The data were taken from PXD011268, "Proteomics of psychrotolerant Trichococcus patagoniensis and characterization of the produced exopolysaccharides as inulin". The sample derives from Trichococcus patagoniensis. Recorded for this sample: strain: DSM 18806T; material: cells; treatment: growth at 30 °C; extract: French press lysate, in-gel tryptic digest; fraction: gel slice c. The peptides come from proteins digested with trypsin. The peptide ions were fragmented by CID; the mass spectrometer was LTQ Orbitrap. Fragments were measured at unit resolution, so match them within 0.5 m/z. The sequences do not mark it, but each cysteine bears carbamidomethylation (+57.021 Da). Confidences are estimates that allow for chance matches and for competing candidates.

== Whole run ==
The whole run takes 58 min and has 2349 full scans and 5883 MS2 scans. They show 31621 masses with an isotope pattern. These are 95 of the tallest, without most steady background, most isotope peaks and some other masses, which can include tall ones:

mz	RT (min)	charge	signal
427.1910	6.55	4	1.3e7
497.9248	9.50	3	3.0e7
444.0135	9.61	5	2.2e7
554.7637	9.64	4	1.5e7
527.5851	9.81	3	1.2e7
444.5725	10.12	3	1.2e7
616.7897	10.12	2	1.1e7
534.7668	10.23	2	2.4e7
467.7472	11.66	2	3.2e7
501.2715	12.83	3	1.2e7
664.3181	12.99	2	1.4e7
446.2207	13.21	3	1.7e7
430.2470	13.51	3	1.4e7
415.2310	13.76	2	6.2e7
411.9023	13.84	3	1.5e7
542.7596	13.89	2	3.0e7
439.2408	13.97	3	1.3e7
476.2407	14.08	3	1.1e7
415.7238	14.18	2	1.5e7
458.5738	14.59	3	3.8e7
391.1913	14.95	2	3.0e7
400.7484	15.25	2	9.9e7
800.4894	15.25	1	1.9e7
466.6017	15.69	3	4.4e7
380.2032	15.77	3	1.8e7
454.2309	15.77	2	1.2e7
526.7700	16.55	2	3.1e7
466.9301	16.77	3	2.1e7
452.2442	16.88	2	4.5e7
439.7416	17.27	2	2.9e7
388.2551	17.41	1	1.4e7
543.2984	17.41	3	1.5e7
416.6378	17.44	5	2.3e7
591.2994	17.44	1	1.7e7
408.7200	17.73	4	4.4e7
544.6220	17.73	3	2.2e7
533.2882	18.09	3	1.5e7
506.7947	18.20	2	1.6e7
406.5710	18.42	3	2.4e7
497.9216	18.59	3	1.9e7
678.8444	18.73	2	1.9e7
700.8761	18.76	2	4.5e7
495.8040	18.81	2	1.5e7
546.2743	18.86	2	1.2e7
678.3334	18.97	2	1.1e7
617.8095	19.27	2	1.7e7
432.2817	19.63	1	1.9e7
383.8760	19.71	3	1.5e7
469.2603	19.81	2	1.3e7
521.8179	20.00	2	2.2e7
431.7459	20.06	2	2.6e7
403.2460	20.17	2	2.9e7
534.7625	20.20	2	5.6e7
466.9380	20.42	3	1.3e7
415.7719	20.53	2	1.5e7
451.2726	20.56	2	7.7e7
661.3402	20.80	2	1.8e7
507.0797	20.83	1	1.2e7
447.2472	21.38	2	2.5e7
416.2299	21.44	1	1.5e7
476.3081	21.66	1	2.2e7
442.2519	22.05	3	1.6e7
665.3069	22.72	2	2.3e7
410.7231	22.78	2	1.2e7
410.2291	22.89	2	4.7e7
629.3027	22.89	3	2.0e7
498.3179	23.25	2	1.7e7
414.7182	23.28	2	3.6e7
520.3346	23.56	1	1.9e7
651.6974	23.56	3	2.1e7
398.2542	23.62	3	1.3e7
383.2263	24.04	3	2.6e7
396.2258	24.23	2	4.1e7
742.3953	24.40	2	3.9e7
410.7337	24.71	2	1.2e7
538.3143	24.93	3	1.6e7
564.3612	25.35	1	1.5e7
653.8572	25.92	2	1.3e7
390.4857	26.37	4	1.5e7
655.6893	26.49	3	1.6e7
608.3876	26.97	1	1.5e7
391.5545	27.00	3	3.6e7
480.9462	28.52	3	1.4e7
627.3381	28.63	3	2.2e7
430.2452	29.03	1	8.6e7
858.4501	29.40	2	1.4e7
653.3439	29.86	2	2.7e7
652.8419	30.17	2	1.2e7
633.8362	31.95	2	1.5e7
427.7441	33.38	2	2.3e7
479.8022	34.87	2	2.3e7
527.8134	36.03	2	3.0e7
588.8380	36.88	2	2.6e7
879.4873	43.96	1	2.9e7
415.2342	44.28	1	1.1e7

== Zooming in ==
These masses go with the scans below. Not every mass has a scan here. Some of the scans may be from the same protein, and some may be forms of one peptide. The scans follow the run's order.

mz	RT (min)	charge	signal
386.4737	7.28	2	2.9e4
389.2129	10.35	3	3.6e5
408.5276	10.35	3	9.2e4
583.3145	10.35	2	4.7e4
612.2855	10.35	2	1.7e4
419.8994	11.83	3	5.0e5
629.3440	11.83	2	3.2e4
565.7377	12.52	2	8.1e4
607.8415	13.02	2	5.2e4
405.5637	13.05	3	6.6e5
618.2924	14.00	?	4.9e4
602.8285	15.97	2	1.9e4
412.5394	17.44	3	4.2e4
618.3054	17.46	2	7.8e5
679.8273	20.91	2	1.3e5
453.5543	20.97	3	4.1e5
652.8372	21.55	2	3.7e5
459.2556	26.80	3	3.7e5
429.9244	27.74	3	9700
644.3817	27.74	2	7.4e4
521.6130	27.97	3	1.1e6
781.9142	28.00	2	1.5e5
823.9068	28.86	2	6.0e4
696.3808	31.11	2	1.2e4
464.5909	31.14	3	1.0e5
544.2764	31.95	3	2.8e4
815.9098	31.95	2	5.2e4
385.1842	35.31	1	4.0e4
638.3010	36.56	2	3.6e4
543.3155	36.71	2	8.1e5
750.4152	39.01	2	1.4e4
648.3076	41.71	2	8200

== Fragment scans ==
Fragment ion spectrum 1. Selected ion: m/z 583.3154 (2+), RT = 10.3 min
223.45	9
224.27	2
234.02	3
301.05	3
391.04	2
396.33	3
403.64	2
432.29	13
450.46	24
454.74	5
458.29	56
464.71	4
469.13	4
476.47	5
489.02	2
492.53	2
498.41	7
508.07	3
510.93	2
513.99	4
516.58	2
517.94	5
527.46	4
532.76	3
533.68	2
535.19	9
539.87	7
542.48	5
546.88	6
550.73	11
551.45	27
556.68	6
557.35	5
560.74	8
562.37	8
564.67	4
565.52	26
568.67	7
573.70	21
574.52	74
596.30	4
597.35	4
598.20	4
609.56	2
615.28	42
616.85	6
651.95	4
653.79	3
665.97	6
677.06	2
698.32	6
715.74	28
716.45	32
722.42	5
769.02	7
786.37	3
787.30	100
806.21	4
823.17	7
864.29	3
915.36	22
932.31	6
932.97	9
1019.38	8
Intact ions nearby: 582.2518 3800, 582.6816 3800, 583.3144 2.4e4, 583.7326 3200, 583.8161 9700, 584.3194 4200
Top candidate: SYKATPGNISK
Posterior probability: 0.99
Source protein: Uncharacterized membrane protein YgaE (UPF0421/DUF939 family) (C8U37_102175, A0A2T5IQH2)
Assigned peaks:
- 787.30: y8
- 574.52: parent-H2O²⁺
- 458.29: y9²⁺
- 615.28: y6
- 716.45: y7
- 551.45: b5
- 450.46: b4
- 915.36: y9 or b9-NH3
- 432.29: b4-H2O
- 1019.38: b10
- 698.32: y7-H2O

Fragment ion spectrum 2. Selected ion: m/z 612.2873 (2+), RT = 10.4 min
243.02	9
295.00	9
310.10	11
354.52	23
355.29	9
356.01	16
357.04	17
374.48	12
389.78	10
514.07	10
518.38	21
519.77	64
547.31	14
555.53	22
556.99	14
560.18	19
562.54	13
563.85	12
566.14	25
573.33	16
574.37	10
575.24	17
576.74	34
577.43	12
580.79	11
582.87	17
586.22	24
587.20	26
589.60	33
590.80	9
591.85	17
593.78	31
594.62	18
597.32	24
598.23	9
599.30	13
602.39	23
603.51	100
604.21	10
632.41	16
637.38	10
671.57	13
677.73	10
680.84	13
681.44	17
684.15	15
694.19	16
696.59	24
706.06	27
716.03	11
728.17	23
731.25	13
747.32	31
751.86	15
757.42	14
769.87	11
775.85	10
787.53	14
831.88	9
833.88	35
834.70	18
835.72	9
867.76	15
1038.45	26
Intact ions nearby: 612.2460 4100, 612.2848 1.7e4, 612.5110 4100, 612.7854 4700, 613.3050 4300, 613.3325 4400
Top candidate: NAGFSDEERAK
Posterior probability: 0.99
Source protein: Exodeoxyribonuclease-3 (C8U37_1055, A0A2T5IMR9)
Assigned peaks:
- 603.51: parent-H2O²⁺
- 519.77: y9²⁺
- 747.32: y6
- 1038.45: y9
- 575.24: b6-NH3
- 632.41: y5
- 243.02: b3

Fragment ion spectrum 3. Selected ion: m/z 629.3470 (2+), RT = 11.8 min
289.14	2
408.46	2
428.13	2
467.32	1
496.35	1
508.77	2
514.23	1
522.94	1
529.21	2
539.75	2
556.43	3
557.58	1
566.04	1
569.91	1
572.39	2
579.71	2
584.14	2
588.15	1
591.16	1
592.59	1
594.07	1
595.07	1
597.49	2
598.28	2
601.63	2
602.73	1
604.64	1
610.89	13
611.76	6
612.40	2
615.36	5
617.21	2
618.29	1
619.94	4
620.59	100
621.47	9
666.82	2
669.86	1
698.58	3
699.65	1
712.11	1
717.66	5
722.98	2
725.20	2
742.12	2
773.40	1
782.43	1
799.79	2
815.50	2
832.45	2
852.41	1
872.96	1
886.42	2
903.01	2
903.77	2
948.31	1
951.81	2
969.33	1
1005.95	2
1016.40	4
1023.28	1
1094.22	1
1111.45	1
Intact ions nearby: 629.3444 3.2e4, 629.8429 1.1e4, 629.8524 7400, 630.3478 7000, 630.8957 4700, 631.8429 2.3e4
Top candidate: QLLANGEKDAAK
Posterior probability: 0.99
Source protein: Pantothenate synthetase (panC, A0A2T5IRB6)
Assigned peaks:
- 620.59: parent-H2O²⁺
- 1016.40: y10
- 508.77: y10²⁺

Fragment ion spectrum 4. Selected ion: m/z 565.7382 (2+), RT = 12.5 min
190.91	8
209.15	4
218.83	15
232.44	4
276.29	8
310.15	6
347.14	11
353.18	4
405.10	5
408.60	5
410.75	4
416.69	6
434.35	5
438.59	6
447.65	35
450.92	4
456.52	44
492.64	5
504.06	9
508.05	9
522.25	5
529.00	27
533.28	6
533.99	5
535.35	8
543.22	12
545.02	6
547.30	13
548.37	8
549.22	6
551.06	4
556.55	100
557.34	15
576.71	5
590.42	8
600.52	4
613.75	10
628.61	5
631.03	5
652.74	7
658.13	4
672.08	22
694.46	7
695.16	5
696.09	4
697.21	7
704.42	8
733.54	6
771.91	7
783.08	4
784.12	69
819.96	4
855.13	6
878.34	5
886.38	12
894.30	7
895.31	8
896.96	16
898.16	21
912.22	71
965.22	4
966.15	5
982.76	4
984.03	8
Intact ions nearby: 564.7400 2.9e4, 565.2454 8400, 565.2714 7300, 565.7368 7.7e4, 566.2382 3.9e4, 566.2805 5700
Top candidate: SMQSEYEEK
Posterior probability: 0.99
Source protein: RpiR family transcriptional regulator (C8U37_12049, A0A2T5IDC1)
Assigned peaks:
- 556.55: parent-H2O²⁺
- 912.22: y7
- 784.12: y6
- 456.52: y7²⁺
- 447.65: y7-H2O²⁺
- 218.83: b2
- 347.14: b3
- 190.91: a2
- 895.31: y7-NH3
- 984.03: b8
- 697.21: y5
- 894.30: y7-H2O
- 545.02: b5-H2O
- 855.13: b7
- 966.15: b8-H2O
- 405.10: y3
- 551.06: y4-NH3

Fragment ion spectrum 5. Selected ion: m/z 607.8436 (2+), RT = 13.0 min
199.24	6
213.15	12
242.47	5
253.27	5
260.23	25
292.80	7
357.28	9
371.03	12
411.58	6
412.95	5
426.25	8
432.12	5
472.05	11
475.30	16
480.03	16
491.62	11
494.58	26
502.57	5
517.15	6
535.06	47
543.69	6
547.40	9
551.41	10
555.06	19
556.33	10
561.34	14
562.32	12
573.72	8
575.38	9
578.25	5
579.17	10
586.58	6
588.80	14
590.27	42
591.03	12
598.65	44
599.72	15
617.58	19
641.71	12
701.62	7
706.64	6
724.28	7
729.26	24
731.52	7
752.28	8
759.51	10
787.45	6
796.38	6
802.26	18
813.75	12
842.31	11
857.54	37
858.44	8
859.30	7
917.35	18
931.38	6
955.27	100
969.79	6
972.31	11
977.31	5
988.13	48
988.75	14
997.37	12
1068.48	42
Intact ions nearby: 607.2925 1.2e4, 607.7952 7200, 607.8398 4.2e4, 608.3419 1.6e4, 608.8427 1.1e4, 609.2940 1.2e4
Top candidate: ILADANGKGDIK
Posterior probability: 0.99
Source protein: 33 kDa chaperonin (hslO, A0A2T5IPB4)
Assigned peaks:
- 955.27: b10
- 988.13: y10
- 535.06: b11²⁺
- 598.65: parent-H2O²⁺
- 1068.48: b11
- 260.23: y2
- 917.35: y9
- 802.26: y8
- 551.41: y11²⁺
- 357.28: y7-H2O²⁺ or y3-H2O
- 731.52: y7
- 199.24: a2
- 432.12: y4

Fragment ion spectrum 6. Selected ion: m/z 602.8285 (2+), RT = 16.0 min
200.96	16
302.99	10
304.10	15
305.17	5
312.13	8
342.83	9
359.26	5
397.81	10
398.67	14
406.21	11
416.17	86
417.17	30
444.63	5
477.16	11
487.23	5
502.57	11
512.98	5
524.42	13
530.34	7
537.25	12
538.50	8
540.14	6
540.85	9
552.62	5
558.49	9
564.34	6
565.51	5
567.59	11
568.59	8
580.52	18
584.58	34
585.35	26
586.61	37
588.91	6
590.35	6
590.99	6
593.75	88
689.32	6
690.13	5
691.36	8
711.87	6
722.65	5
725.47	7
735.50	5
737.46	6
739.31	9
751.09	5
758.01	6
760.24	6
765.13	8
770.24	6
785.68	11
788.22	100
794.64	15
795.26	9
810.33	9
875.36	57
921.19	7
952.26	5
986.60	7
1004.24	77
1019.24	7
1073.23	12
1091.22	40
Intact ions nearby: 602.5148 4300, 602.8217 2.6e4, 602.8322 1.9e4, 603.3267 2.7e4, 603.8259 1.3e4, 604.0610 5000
Top candidate: ISESPTLATSAK
Posterior probability: 0.99
Source protein: Aminotransferase (C8U37_10782, A0A2T5ILL0)
Assigned peaks:
- 788.22: y8
- 593.75: parent-H2O²⁺
- 1004.24: y10
- 875.36: y9
- 1091.22: y11
- 200.96: b2
- 537.25: y11-H2O²⁺
- 477.16: y5
- 406.21: y4
- 502.57: y10²⁺
- 691.36: y7
- 312.13: b3-H2O
- 770.24: y8-H2O
- 590.35: y6

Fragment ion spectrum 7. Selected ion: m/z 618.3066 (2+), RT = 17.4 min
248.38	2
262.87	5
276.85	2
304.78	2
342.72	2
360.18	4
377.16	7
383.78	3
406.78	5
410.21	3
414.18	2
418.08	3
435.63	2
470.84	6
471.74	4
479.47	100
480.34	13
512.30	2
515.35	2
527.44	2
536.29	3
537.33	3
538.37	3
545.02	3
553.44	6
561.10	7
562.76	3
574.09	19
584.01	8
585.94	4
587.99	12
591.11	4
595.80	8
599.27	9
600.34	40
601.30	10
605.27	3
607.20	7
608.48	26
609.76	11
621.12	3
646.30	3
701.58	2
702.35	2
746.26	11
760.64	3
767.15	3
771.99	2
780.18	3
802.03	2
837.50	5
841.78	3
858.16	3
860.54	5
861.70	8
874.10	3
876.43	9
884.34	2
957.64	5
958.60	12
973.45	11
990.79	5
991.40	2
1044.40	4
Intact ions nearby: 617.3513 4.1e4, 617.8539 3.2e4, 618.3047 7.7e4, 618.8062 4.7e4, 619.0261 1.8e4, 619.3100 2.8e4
Top candidate: VYNLEQENAR
Posterior probability: 0.95
Source protein: Cell shape-determining protein MreC (C8U37_101154, A0A2T5IR64)
Assigned peaks:
- 600.34: y5-NH3
- 746.26: y6
- 973.45: y8
- 876.43: b7
- 599.27: y5-H2O
- 377.16: b3
- 1044.40: b9-NH3

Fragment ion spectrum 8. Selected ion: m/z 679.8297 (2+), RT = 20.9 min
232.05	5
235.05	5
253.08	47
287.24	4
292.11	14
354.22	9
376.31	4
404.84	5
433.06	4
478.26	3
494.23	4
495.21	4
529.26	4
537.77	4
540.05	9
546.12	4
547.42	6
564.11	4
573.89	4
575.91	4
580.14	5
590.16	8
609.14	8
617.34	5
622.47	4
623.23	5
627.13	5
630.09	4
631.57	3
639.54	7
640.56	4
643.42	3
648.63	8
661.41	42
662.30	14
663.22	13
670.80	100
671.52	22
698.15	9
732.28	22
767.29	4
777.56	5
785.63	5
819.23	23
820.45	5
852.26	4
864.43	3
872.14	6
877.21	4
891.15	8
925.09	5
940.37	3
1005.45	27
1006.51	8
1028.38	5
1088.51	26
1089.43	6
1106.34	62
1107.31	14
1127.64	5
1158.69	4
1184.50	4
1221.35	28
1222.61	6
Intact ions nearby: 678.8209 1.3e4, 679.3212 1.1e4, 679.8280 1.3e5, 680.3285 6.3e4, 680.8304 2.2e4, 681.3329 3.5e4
Top candidate: HDTWSASSAALGR
Posterior probability: 0.99
Source protein: 33 kDa chaperonin (hslO, A0A2T5IPB4)
Assigned peaks:
- 670.80: parent-H2O²⁺
- 1106.34: y11
- 253.08: b2
- 661.41: y7
- 1221.35: y12
- 1005.45: y10
- 1088.51: y11-H2O
- 819.23: y9
- 671.52: parent-NH3²⁺
- 732.28: y8
- 662.30: y7 M+1
- 1107.31: y11 M+1
- 540.05: b4
- 354.22: b3
- 698.15: b6
- 1006.51: y10 M+1
- 609.14: b5-H2O
- 872.14: b8
- 235.05: b2-H2O
- 627.13: b5
- 232.05: y2
- 1184.50: b12
- 767.29: b7-H2O

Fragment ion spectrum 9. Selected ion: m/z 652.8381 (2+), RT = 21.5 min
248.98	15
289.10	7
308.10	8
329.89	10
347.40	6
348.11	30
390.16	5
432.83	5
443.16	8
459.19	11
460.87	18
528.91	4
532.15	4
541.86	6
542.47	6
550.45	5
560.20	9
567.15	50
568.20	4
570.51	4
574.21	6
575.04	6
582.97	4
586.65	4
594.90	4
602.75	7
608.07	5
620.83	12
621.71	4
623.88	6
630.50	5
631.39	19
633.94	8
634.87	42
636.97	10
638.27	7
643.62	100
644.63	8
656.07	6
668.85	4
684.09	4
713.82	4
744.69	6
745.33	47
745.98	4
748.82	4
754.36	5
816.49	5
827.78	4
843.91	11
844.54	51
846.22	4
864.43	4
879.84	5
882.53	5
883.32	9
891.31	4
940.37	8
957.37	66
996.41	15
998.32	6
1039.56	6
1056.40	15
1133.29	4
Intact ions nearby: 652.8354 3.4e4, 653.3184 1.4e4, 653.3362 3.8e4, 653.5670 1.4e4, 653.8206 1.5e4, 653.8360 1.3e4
Top candidate: M[Oxidation]TVIVNGDGLGGR
Posterior probability: 0.99
Source protein: 33 kDa chaperonin (hslO, A0A2T5IPB4)
Assigned peaks:
- 643.62: parent-H2O²⁺
- 957.37: y10
- 844.54: y9
- 745.33: y8
- 348.11: b3
- 631.39: y7
- 460.87: b4
- 248.98: b2
- 1056.40: y11 or b11-NH3
- 459.19: y5
- 329.89: b3-H2O
- 560.20: b5
- 940.37: y10-NH3
- 443.16: b4-H2O
- 289.10: y3
- 574.21: y6
- 998.32: b10-H2O
- 1039.56: y11-NH3
- 846.22: b8
- 532.15: a5

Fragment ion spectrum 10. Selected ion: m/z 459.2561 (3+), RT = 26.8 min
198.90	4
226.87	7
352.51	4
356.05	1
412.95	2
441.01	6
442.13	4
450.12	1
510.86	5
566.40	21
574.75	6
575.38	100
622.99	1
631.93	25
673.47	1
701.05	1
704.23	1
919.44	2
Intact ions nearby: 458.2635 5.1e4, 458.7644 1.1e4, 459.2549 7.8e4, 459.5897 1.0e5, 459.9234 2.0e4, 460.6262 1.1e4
Top candidate: unknown

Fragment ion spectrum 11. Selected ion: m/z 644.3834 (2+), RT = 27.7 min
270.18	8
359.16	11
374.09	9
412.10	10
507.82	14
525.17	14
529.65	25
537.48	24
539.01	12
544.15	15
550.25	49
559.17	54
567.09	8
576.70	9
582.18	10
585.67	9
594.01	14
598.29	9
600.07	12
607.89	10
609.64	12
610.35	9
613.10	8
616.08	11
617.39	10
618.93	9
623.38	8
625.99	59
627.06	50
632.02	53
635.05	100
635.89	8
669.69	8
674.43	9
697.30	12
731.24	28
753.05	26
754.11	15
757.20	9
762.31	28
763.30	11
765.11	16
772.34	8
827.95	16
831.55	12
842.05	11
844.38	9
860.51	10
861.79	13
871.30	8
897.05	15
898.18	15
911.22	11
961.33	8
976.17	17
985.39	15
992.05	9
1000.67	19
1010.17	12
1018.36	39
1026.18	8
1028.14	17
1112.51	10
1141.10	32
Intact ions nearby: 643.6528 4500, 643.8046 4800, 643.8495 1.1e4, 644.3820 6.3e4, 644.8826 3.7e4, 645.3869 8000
Top candidate: AVVGTEGTLTVIK
Posterior probability: 0.99
Source protein: 33 kDa chaperonin (hslO, A0A2T5IPB4)
Assigned peaks:
- 635.05: parent-H2O²⁺
- 559.17: y11²⁺
- 550.25: y11-H2O²⁺
- 1018.36: y10
- 731.24: y7
- 1028.14: b11
- 539.01: b6-H2O
- 911.22: b10-H2O
- 359.16: y3
- 961.33: y9

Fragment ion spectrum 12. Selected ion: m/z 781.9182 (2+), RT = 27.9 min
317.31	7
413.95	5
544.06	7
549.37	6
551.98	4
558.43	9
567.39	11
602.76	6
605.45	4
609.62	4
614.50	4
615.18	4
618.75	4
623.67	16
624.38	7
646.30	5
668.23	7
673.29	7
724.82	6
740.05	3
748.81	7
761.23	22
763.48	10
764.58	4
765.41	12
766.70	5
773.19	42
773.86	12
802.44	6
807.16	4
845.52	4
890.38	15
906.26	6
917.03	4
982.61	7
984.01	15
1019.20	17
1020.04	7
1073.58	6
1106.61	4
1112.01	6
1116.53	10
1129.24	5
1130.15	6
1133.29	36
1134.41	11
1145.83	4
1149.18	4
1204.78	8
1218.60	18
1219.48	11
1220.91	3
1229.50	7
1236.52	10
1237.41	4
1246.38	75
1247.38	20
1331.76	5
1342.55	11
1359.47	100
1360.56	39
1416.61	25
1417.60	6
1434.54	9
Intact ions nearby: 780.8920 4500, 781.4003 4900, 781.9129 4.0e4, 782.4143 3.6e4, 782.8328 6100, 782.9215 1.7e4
Top candidate: NLVYRDEENILGK
Posterior probability: 0.99
Source protein: 1,4-dihydroxy-2-naphthoate octaprenyltransferase (C8U37_11114, A0A2T5IJF1)
Assigned peaks:
- 1359.47: b11
- 1246.38: b10
- 773.19: parent-H2O²⁺
- 1360.56: b11 M+1
- 1133.29: b9
- 1416.61: b12
- 761.23: b6
- 1247.38: b10 M+1
- 1019.20: b8
- 623.67: b10²⁺
- 890.38: b7
- 567.39: b9²⁺
- 1134.41: b9 M+1
- 1342.55: b11-NH3
- 1236.52: y10
- 673.29: y6
- 544.06: y5
- 1229.50: b10-NH3
- 1020.04: b8 M+1
- 668.23: y11²⁺
- 1417.60: b12 M+1
- 724.82: y12²⁺
- 802.44: y7
- 1073.58: y9
- 646.30: b5
- 1237.41: y10 M+1
- 618.75: y10²⁺

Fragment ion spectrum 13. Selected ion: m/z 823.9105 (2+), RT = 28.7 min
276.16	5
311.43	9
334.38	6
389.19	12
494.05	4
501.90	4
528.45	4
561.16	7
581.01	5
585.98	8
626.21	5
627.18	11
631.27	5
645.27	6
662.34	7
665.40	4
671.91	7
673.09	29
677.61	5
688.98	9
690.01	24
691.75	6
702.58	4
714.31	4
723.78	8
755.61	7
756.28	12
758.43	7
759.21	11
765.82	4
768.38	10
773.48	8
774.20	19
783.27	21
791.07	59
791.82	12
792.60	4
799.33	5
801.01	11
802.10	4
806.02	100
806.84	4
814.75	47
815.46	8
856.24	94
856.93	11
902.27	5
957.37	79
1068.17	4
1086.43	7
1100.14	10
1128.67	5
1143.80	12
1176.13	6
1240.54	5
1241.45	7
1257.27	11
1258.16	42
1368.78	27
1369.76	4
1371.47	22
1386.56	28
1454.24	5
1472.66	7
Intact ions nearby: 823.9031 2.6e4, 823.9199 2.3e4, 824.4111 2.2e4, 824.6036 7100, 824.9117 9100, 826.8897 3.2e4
Top candidate: LM[Oxidation]ENGETPEQILTR
Posterior probability: 0.99
Source protein: 33 kDa chaperonin (hslO, A0A2T5IPB4)
Assigned peaks:
- 856.24: y7
- 957.37: y8
- 791.07: b7
- 814.75: parent-H2O²⁺
- 1258.16: b11
- 673.09: b6-NH3
- 1386.56: y12
- 690.01: b6
- 1371.47: b12
- 774.20: b7-NH3
- 389.19: y3
- 759.21: y6
- 1257.27: y11
- 1472.66: b13
- 561.16: b5
- 1241.45: b11-NH3
- 1086.43: y9
- 276.16: y2

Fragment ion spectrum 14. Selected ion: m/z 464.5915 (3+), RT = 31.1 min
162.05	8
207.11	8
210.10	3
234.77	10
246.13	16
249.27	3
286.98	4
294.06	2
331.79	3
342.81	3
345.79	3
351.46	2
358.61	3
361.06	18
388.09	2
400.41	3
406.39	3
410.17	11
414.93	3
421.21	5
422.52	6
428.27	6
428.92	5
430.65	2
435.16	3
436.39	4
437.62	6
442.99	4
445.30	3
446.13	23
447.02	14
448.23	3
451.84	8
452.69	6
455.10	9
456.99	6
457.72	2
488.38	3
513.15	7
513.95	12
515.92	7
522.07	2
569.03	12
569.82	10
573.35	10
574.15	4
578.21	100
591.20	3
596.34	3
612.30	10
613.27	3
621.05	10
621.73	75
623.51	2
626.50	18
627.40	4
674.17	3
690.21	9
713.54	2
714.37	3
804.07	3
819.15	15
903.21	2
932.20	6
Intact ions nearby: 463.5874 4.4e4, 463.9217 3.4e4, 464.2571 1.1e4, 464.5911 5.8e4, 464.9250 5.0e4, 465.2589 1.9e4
Top candidate: AKIDYVELVDAR
Posterior probability: 0.99
Source protein: Pantothenate synthetase (panC, A0A2T5IRB6)
Assigned peaks:
- 361.06: y3
- 246.13: y2
- 819.15: b7
- 410.17: b7²⁺ or b4-H2O
- 573.35: y5
- 690.21: b6
- 428.27: b4
- 591.20: b5
- 345.79: b6²⁺

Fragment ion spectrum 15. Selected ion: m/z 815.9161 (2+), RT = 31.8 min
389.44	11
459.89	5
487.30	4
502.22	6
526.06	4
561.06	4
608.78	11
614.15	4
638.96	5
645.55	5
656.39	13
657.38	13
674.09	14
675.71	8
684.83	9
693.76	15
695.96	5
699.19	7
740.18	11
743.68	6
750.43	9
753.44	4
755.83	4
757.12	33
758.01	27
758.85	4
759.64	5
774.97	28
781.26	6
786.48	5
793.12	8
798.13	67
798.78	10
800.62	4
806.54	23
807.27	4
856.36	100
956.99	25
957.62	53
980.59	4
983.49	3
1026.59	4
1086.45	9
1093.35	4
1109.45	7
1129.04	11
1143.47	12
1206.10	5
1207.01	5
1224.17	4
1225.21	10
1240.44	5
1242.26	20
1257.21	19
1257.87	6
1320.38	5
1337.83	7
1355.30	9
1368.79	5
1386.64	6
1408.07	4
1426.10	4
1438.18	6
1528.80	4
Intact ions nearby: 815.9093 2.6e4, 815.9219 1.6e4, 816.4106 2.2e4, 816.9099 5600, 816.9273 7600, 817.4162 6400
Against scan 13, the neutral mass is about 15.99 Da lighter. The peaks in common include scan 13's y7, y8, y9, y11 and y12. Moved by the same mass: that scan's b6 to 674.09, b7 to 774.97, b11 to 1242.26, b12 to 1355.30.
Top candidate: LMENGETPEQILTR
Posterior probability: 0.99
Source protein: 33 kDa chaperonin (hslO, A0A2T5IPB4)
Assigned peaks:
- 856.36: y7
- 957.62: y8
- 757.12: b7-H2O
- 774.97: b7
- 806.54: parent-H2O²⁺
- 1242.26: b11
- 1257.21: y11
- 693.76: y12²⁺
- 674.09: b6
- 1143.47: y10
- 1086.45: y9
- 684.83: y12-H2O²⁺
- 1355.30: b12
- 750.43: y13-H2O²⁺
- 1386.64: y12
- 502.22: y4
- 1240.44: y11-NH3

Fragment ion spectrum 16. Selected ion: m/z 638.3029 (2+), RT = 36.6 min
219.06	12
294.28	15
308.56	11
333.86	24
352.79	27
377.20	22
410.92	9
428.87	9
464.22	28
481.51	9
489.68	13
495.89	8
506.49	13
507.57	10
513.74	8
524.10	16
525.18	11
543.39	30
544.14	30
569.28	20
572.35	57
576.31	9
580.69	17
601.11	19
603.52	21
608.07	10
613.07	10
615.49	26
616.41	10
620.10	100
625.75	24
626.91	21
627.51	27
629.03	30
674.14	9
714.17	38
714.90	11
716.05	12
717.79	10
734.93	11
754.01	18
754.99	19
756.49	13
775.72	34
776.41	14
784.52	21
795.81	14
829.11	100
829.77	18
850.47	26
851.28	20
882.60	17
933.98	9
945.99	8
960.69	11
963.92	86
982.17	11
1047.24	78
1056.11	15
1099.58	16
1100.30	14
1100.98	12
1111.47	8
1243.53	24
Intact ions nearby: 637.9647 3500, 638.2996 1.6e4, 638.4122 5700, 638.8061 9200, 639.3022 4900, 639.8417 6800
Top candidate: EVSMDSYGLFK
Posterior probability: 0.99
Source protein: Cell shape-determining protein MreC (C8U37_101154, A0A2T5IR64)
Assigned peaks:
- 829.11: y7
- 1047.24: y9
- 714.17: y6
- 629.03: parent-H2O²⁺
- 544.14: b5-H2O
- 464.22: y4
- 524.10: y9²⁺
- 982.17: b9
- 428.87: b4-H2O

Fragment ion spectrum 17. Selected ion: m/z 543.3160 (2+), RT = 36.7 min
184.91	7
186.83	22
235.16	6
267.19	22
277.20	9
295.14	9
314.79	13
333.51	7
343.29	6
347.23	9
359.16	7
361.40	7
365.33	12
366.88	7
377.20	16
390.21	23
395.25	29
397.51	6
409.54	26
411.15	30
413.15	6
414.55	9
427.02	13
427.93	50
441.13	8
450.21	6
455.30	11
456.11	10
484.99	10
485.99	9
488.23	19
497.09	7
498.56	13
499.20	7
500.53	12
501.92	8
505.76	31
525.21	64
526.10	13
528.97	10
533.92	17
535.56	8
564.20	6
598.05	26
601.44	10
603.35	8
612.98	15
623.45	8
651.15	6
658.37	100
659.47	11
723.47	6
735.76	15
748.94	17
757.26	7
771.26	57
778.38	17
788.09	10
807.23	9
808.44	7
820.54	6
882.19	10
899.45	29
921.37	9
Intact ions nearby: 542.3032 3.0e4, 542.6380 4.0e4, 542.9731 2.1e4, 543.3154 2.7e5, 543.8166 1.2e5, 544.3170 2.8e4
Top candidate: ADQIGIDLLK
Posterior probability: 0.99
Source protein: Formate acetyltransferase (C8U37_10827, A0A2T5IKY9)
Assigned peaks:
- 658.37: y6
- 771.26: y7
- 427.93: b4
- 899.45: y8
- 598.05: b6
- 186.83: b2
- 488.23: y4
- 314.79: b3
- 659.47: y6 M+1
- 484.99: b5
- 921.37: b9-H2O
- 450.21: y8²⁺

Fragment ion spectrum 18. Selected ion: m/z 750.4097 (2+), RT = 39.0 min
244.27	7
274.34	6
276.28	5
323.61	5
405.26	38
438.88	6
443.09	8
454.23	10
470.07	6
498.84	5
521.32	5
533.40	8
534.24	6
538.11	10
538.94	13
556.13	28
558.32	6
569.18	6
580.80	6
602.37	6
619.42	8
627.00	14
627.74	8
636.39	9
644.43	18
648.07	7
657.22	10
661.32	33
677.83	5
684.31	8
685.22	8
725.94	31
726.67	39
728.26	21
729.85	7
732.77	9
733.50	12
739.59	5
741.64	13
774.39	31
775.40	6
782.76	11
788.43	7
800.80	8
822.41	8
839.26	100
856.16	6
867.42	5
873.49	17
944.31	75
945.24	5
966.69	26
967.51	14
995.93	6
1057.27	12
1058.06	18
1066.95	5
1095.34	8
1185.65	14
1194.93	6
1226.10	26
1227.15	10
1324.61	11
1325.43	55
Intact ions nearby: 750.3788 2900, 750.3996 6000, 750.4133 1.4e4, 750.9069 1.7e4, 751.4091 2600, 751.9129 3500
Top candidate: DAQQLAVIQQMVR
Posterior probability: 0.99
Source protein: Pantothenate synthetase (panC, A0A2T5IRB6)
Assigned peaks:
- 839.26: b8
- 944.31: y8
- 1325.43: b12
- 405.26: y3
- 661.32: y5
- 774.39: y6
- 556.13: b5
- 644.43: y5-NH3
- 873.49: y7
- 1185.65: y10
- 741.64: parent-H2O²⁺
- 657.22: y11²⁺
- 538.11: b5-H2O
- 443.09: b4
- 533.40: y4
- 822.41: b8-NH3
- 775.40: y6 M+1
- 274.34: y2
- 945.24: y8 M+1

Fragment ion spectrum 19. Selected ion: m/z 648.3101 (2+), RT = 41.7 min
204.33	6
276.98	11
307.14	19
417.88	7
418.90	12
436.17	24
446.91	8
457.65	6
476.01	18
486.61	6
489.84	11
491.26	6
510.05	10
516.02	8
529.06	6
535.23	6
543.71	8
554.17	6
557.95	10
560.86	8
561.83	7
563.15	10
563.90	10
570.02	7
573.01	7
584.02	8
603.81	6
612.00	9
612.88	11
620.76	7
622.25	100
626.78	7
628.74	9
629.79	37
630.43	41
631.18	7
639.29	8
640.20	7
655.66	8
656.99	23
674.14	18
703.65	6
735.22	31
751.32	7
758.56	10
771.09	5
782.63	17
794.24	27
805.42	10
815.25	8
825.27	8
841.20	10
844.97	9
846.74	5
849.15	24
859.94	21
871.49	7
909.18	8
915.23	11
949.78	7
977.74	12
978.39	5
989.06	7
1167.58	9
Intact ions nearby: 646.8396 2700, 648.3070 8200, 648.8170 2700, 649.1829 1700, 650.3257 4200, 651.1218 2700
Top candidate: LGFENIWECK
Posterior probability: 0.99
Source protein: RpiR family transcriptional regulator (C8U37_12049, A0A2T5IDC1)
Assigned peaks:
- 622.25: y4
- 735.22: y5
- 436.17: y3
- 849.15: y6
- 307.14: y2
- 674.14: b6
- 489.84: y7²⁺
- 563.15: y8²⁺
- 639.29: parent-H2O²⁺
- 978.39: y7

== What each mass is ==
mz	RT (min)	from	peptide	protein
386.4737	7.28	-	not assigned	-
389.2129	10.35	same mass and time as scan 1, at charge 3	SYKATPGNISK	Uncharacterized membrane protein YgaE (UPF0421/DUF939 family) (A0A2T5IQH2)
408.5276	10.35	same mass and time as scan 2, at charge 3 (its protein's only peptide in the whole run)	NAGFSDEERAK	Exodeoxyribonuclease-3 (A0A2T5IMR9) (rests on one peptide)
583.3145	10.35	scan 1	SYKATPGNISK	Uncharacterized membrane protein YgaE (UPF0421/DUF939 family) (A0A2T5IQH2)
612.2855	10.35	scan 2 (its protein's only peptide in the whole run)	NAGFSDEERAK	Exodeoxyribonuclease-3 (A0A2T5IMR9) (rests on one peptide)
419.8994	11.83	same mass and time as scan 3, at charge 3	QLLANGEKDAAK	panC
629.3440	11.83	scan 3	QLLANGEKDAAK	panC
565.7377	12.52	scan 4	SMQSEYEEK	RpiR family transcriptional regulator (A0A2T5IDC1)
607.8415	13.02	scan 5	ILADANGKGDIK	hslO
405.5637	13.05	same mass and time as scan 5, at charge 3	ILADANGKGDIK	hslO
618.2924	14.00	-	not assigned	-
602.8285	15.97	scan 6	ISESPTLATSAK	Aminotransferase (A0A2T5ILL0)
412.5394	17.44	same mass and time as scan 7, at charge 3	VYNLEQENAR	Cell shape-determining protein MreC (A0A2T5IR64)
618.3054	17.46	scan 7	VYNLEQENAR	Cell shape-determining protein MreC (A0A2T5IR64)
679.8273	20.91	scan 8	HDTWSASSAALGR	hslO
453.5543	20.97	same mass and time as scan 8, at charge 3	HDTWSASSAALGR	hslO
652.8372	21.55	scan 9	M[Oxidation]TVIVNGDGLGGR	hslO
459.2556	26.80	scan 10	not assigned	-
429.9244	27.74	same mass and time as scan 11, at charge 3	AVVGTEGTLTVIK	hslO
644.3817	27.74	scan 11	AVVGTEGTLTVIK	hslO
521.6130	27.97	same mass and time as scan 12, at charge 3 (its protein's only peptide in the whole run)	NLVYRDEENILGK	1,4-dihydroxy-2-naphthoate octaprenyltransferase (A0A2T5IJF1) (rests on one peptide)
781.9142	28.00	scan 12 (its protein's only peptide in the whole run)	NLVYRDEENILGK	1,4-dihydroxy-2-naphthoate octaprenyltransferase (A0A2T5IJF1) (rests on one peptide)
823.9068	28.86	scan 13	LM[Oxidation]ENGETPEQILTR	hslO
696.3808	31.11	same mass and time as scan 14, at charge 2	AKIDYVELVDAR	panC
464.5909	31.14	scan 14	AKIDYVELVDAR	panC
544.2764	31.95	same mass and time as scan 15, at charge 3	LMENGETPEQILTR	hslO
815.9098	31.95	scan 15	LMENGETPEQILTR	hslO
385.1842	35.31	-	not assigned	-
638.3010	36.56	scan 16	EVSMDSYGLFK	Cell shape-determining protein MreC (A0A2T5IR64)
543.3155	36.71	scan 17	ADQIGIDLLK	Formate acetyltransferase (A0A2T5IKY9)
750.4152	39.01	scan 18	DAQQLAVIQQMVR	panC
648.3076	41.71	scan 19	LGFENIWECK	RpiR family transcriptional regulator (A0A2T5IDC1)

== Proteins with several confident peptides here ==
- Scans 3, 14 and 18: 3 peptides of Pantothenate synthetase (panC, A0A2T5IRB6). These scans cover residues 150-162, 211-222 and 237-248 of its 280 residues.
- Scans 4 and 19: 2 peptides of RpiR family transcriptional regulator (C8U37_12049, A0A2T5IDC1). These scans cover residues 54-63 and 92-100 of its 251 residues.
- Scans 5, 8, 9, 11, 13 and 15: 5 peptides of 33 kDa chaperonin (hslO, A0A2T5IPB4). These scans cover residues 33-45, 64-88, 110-122 and 206-219 of its 300 residues.
- Scans 7 and 16: 2 peptides of Cell shape-determining protein MreC (C8U37_101154, A0A2T5IR64). These scans cover residues 94-103 and 247-257 of its 284 residues.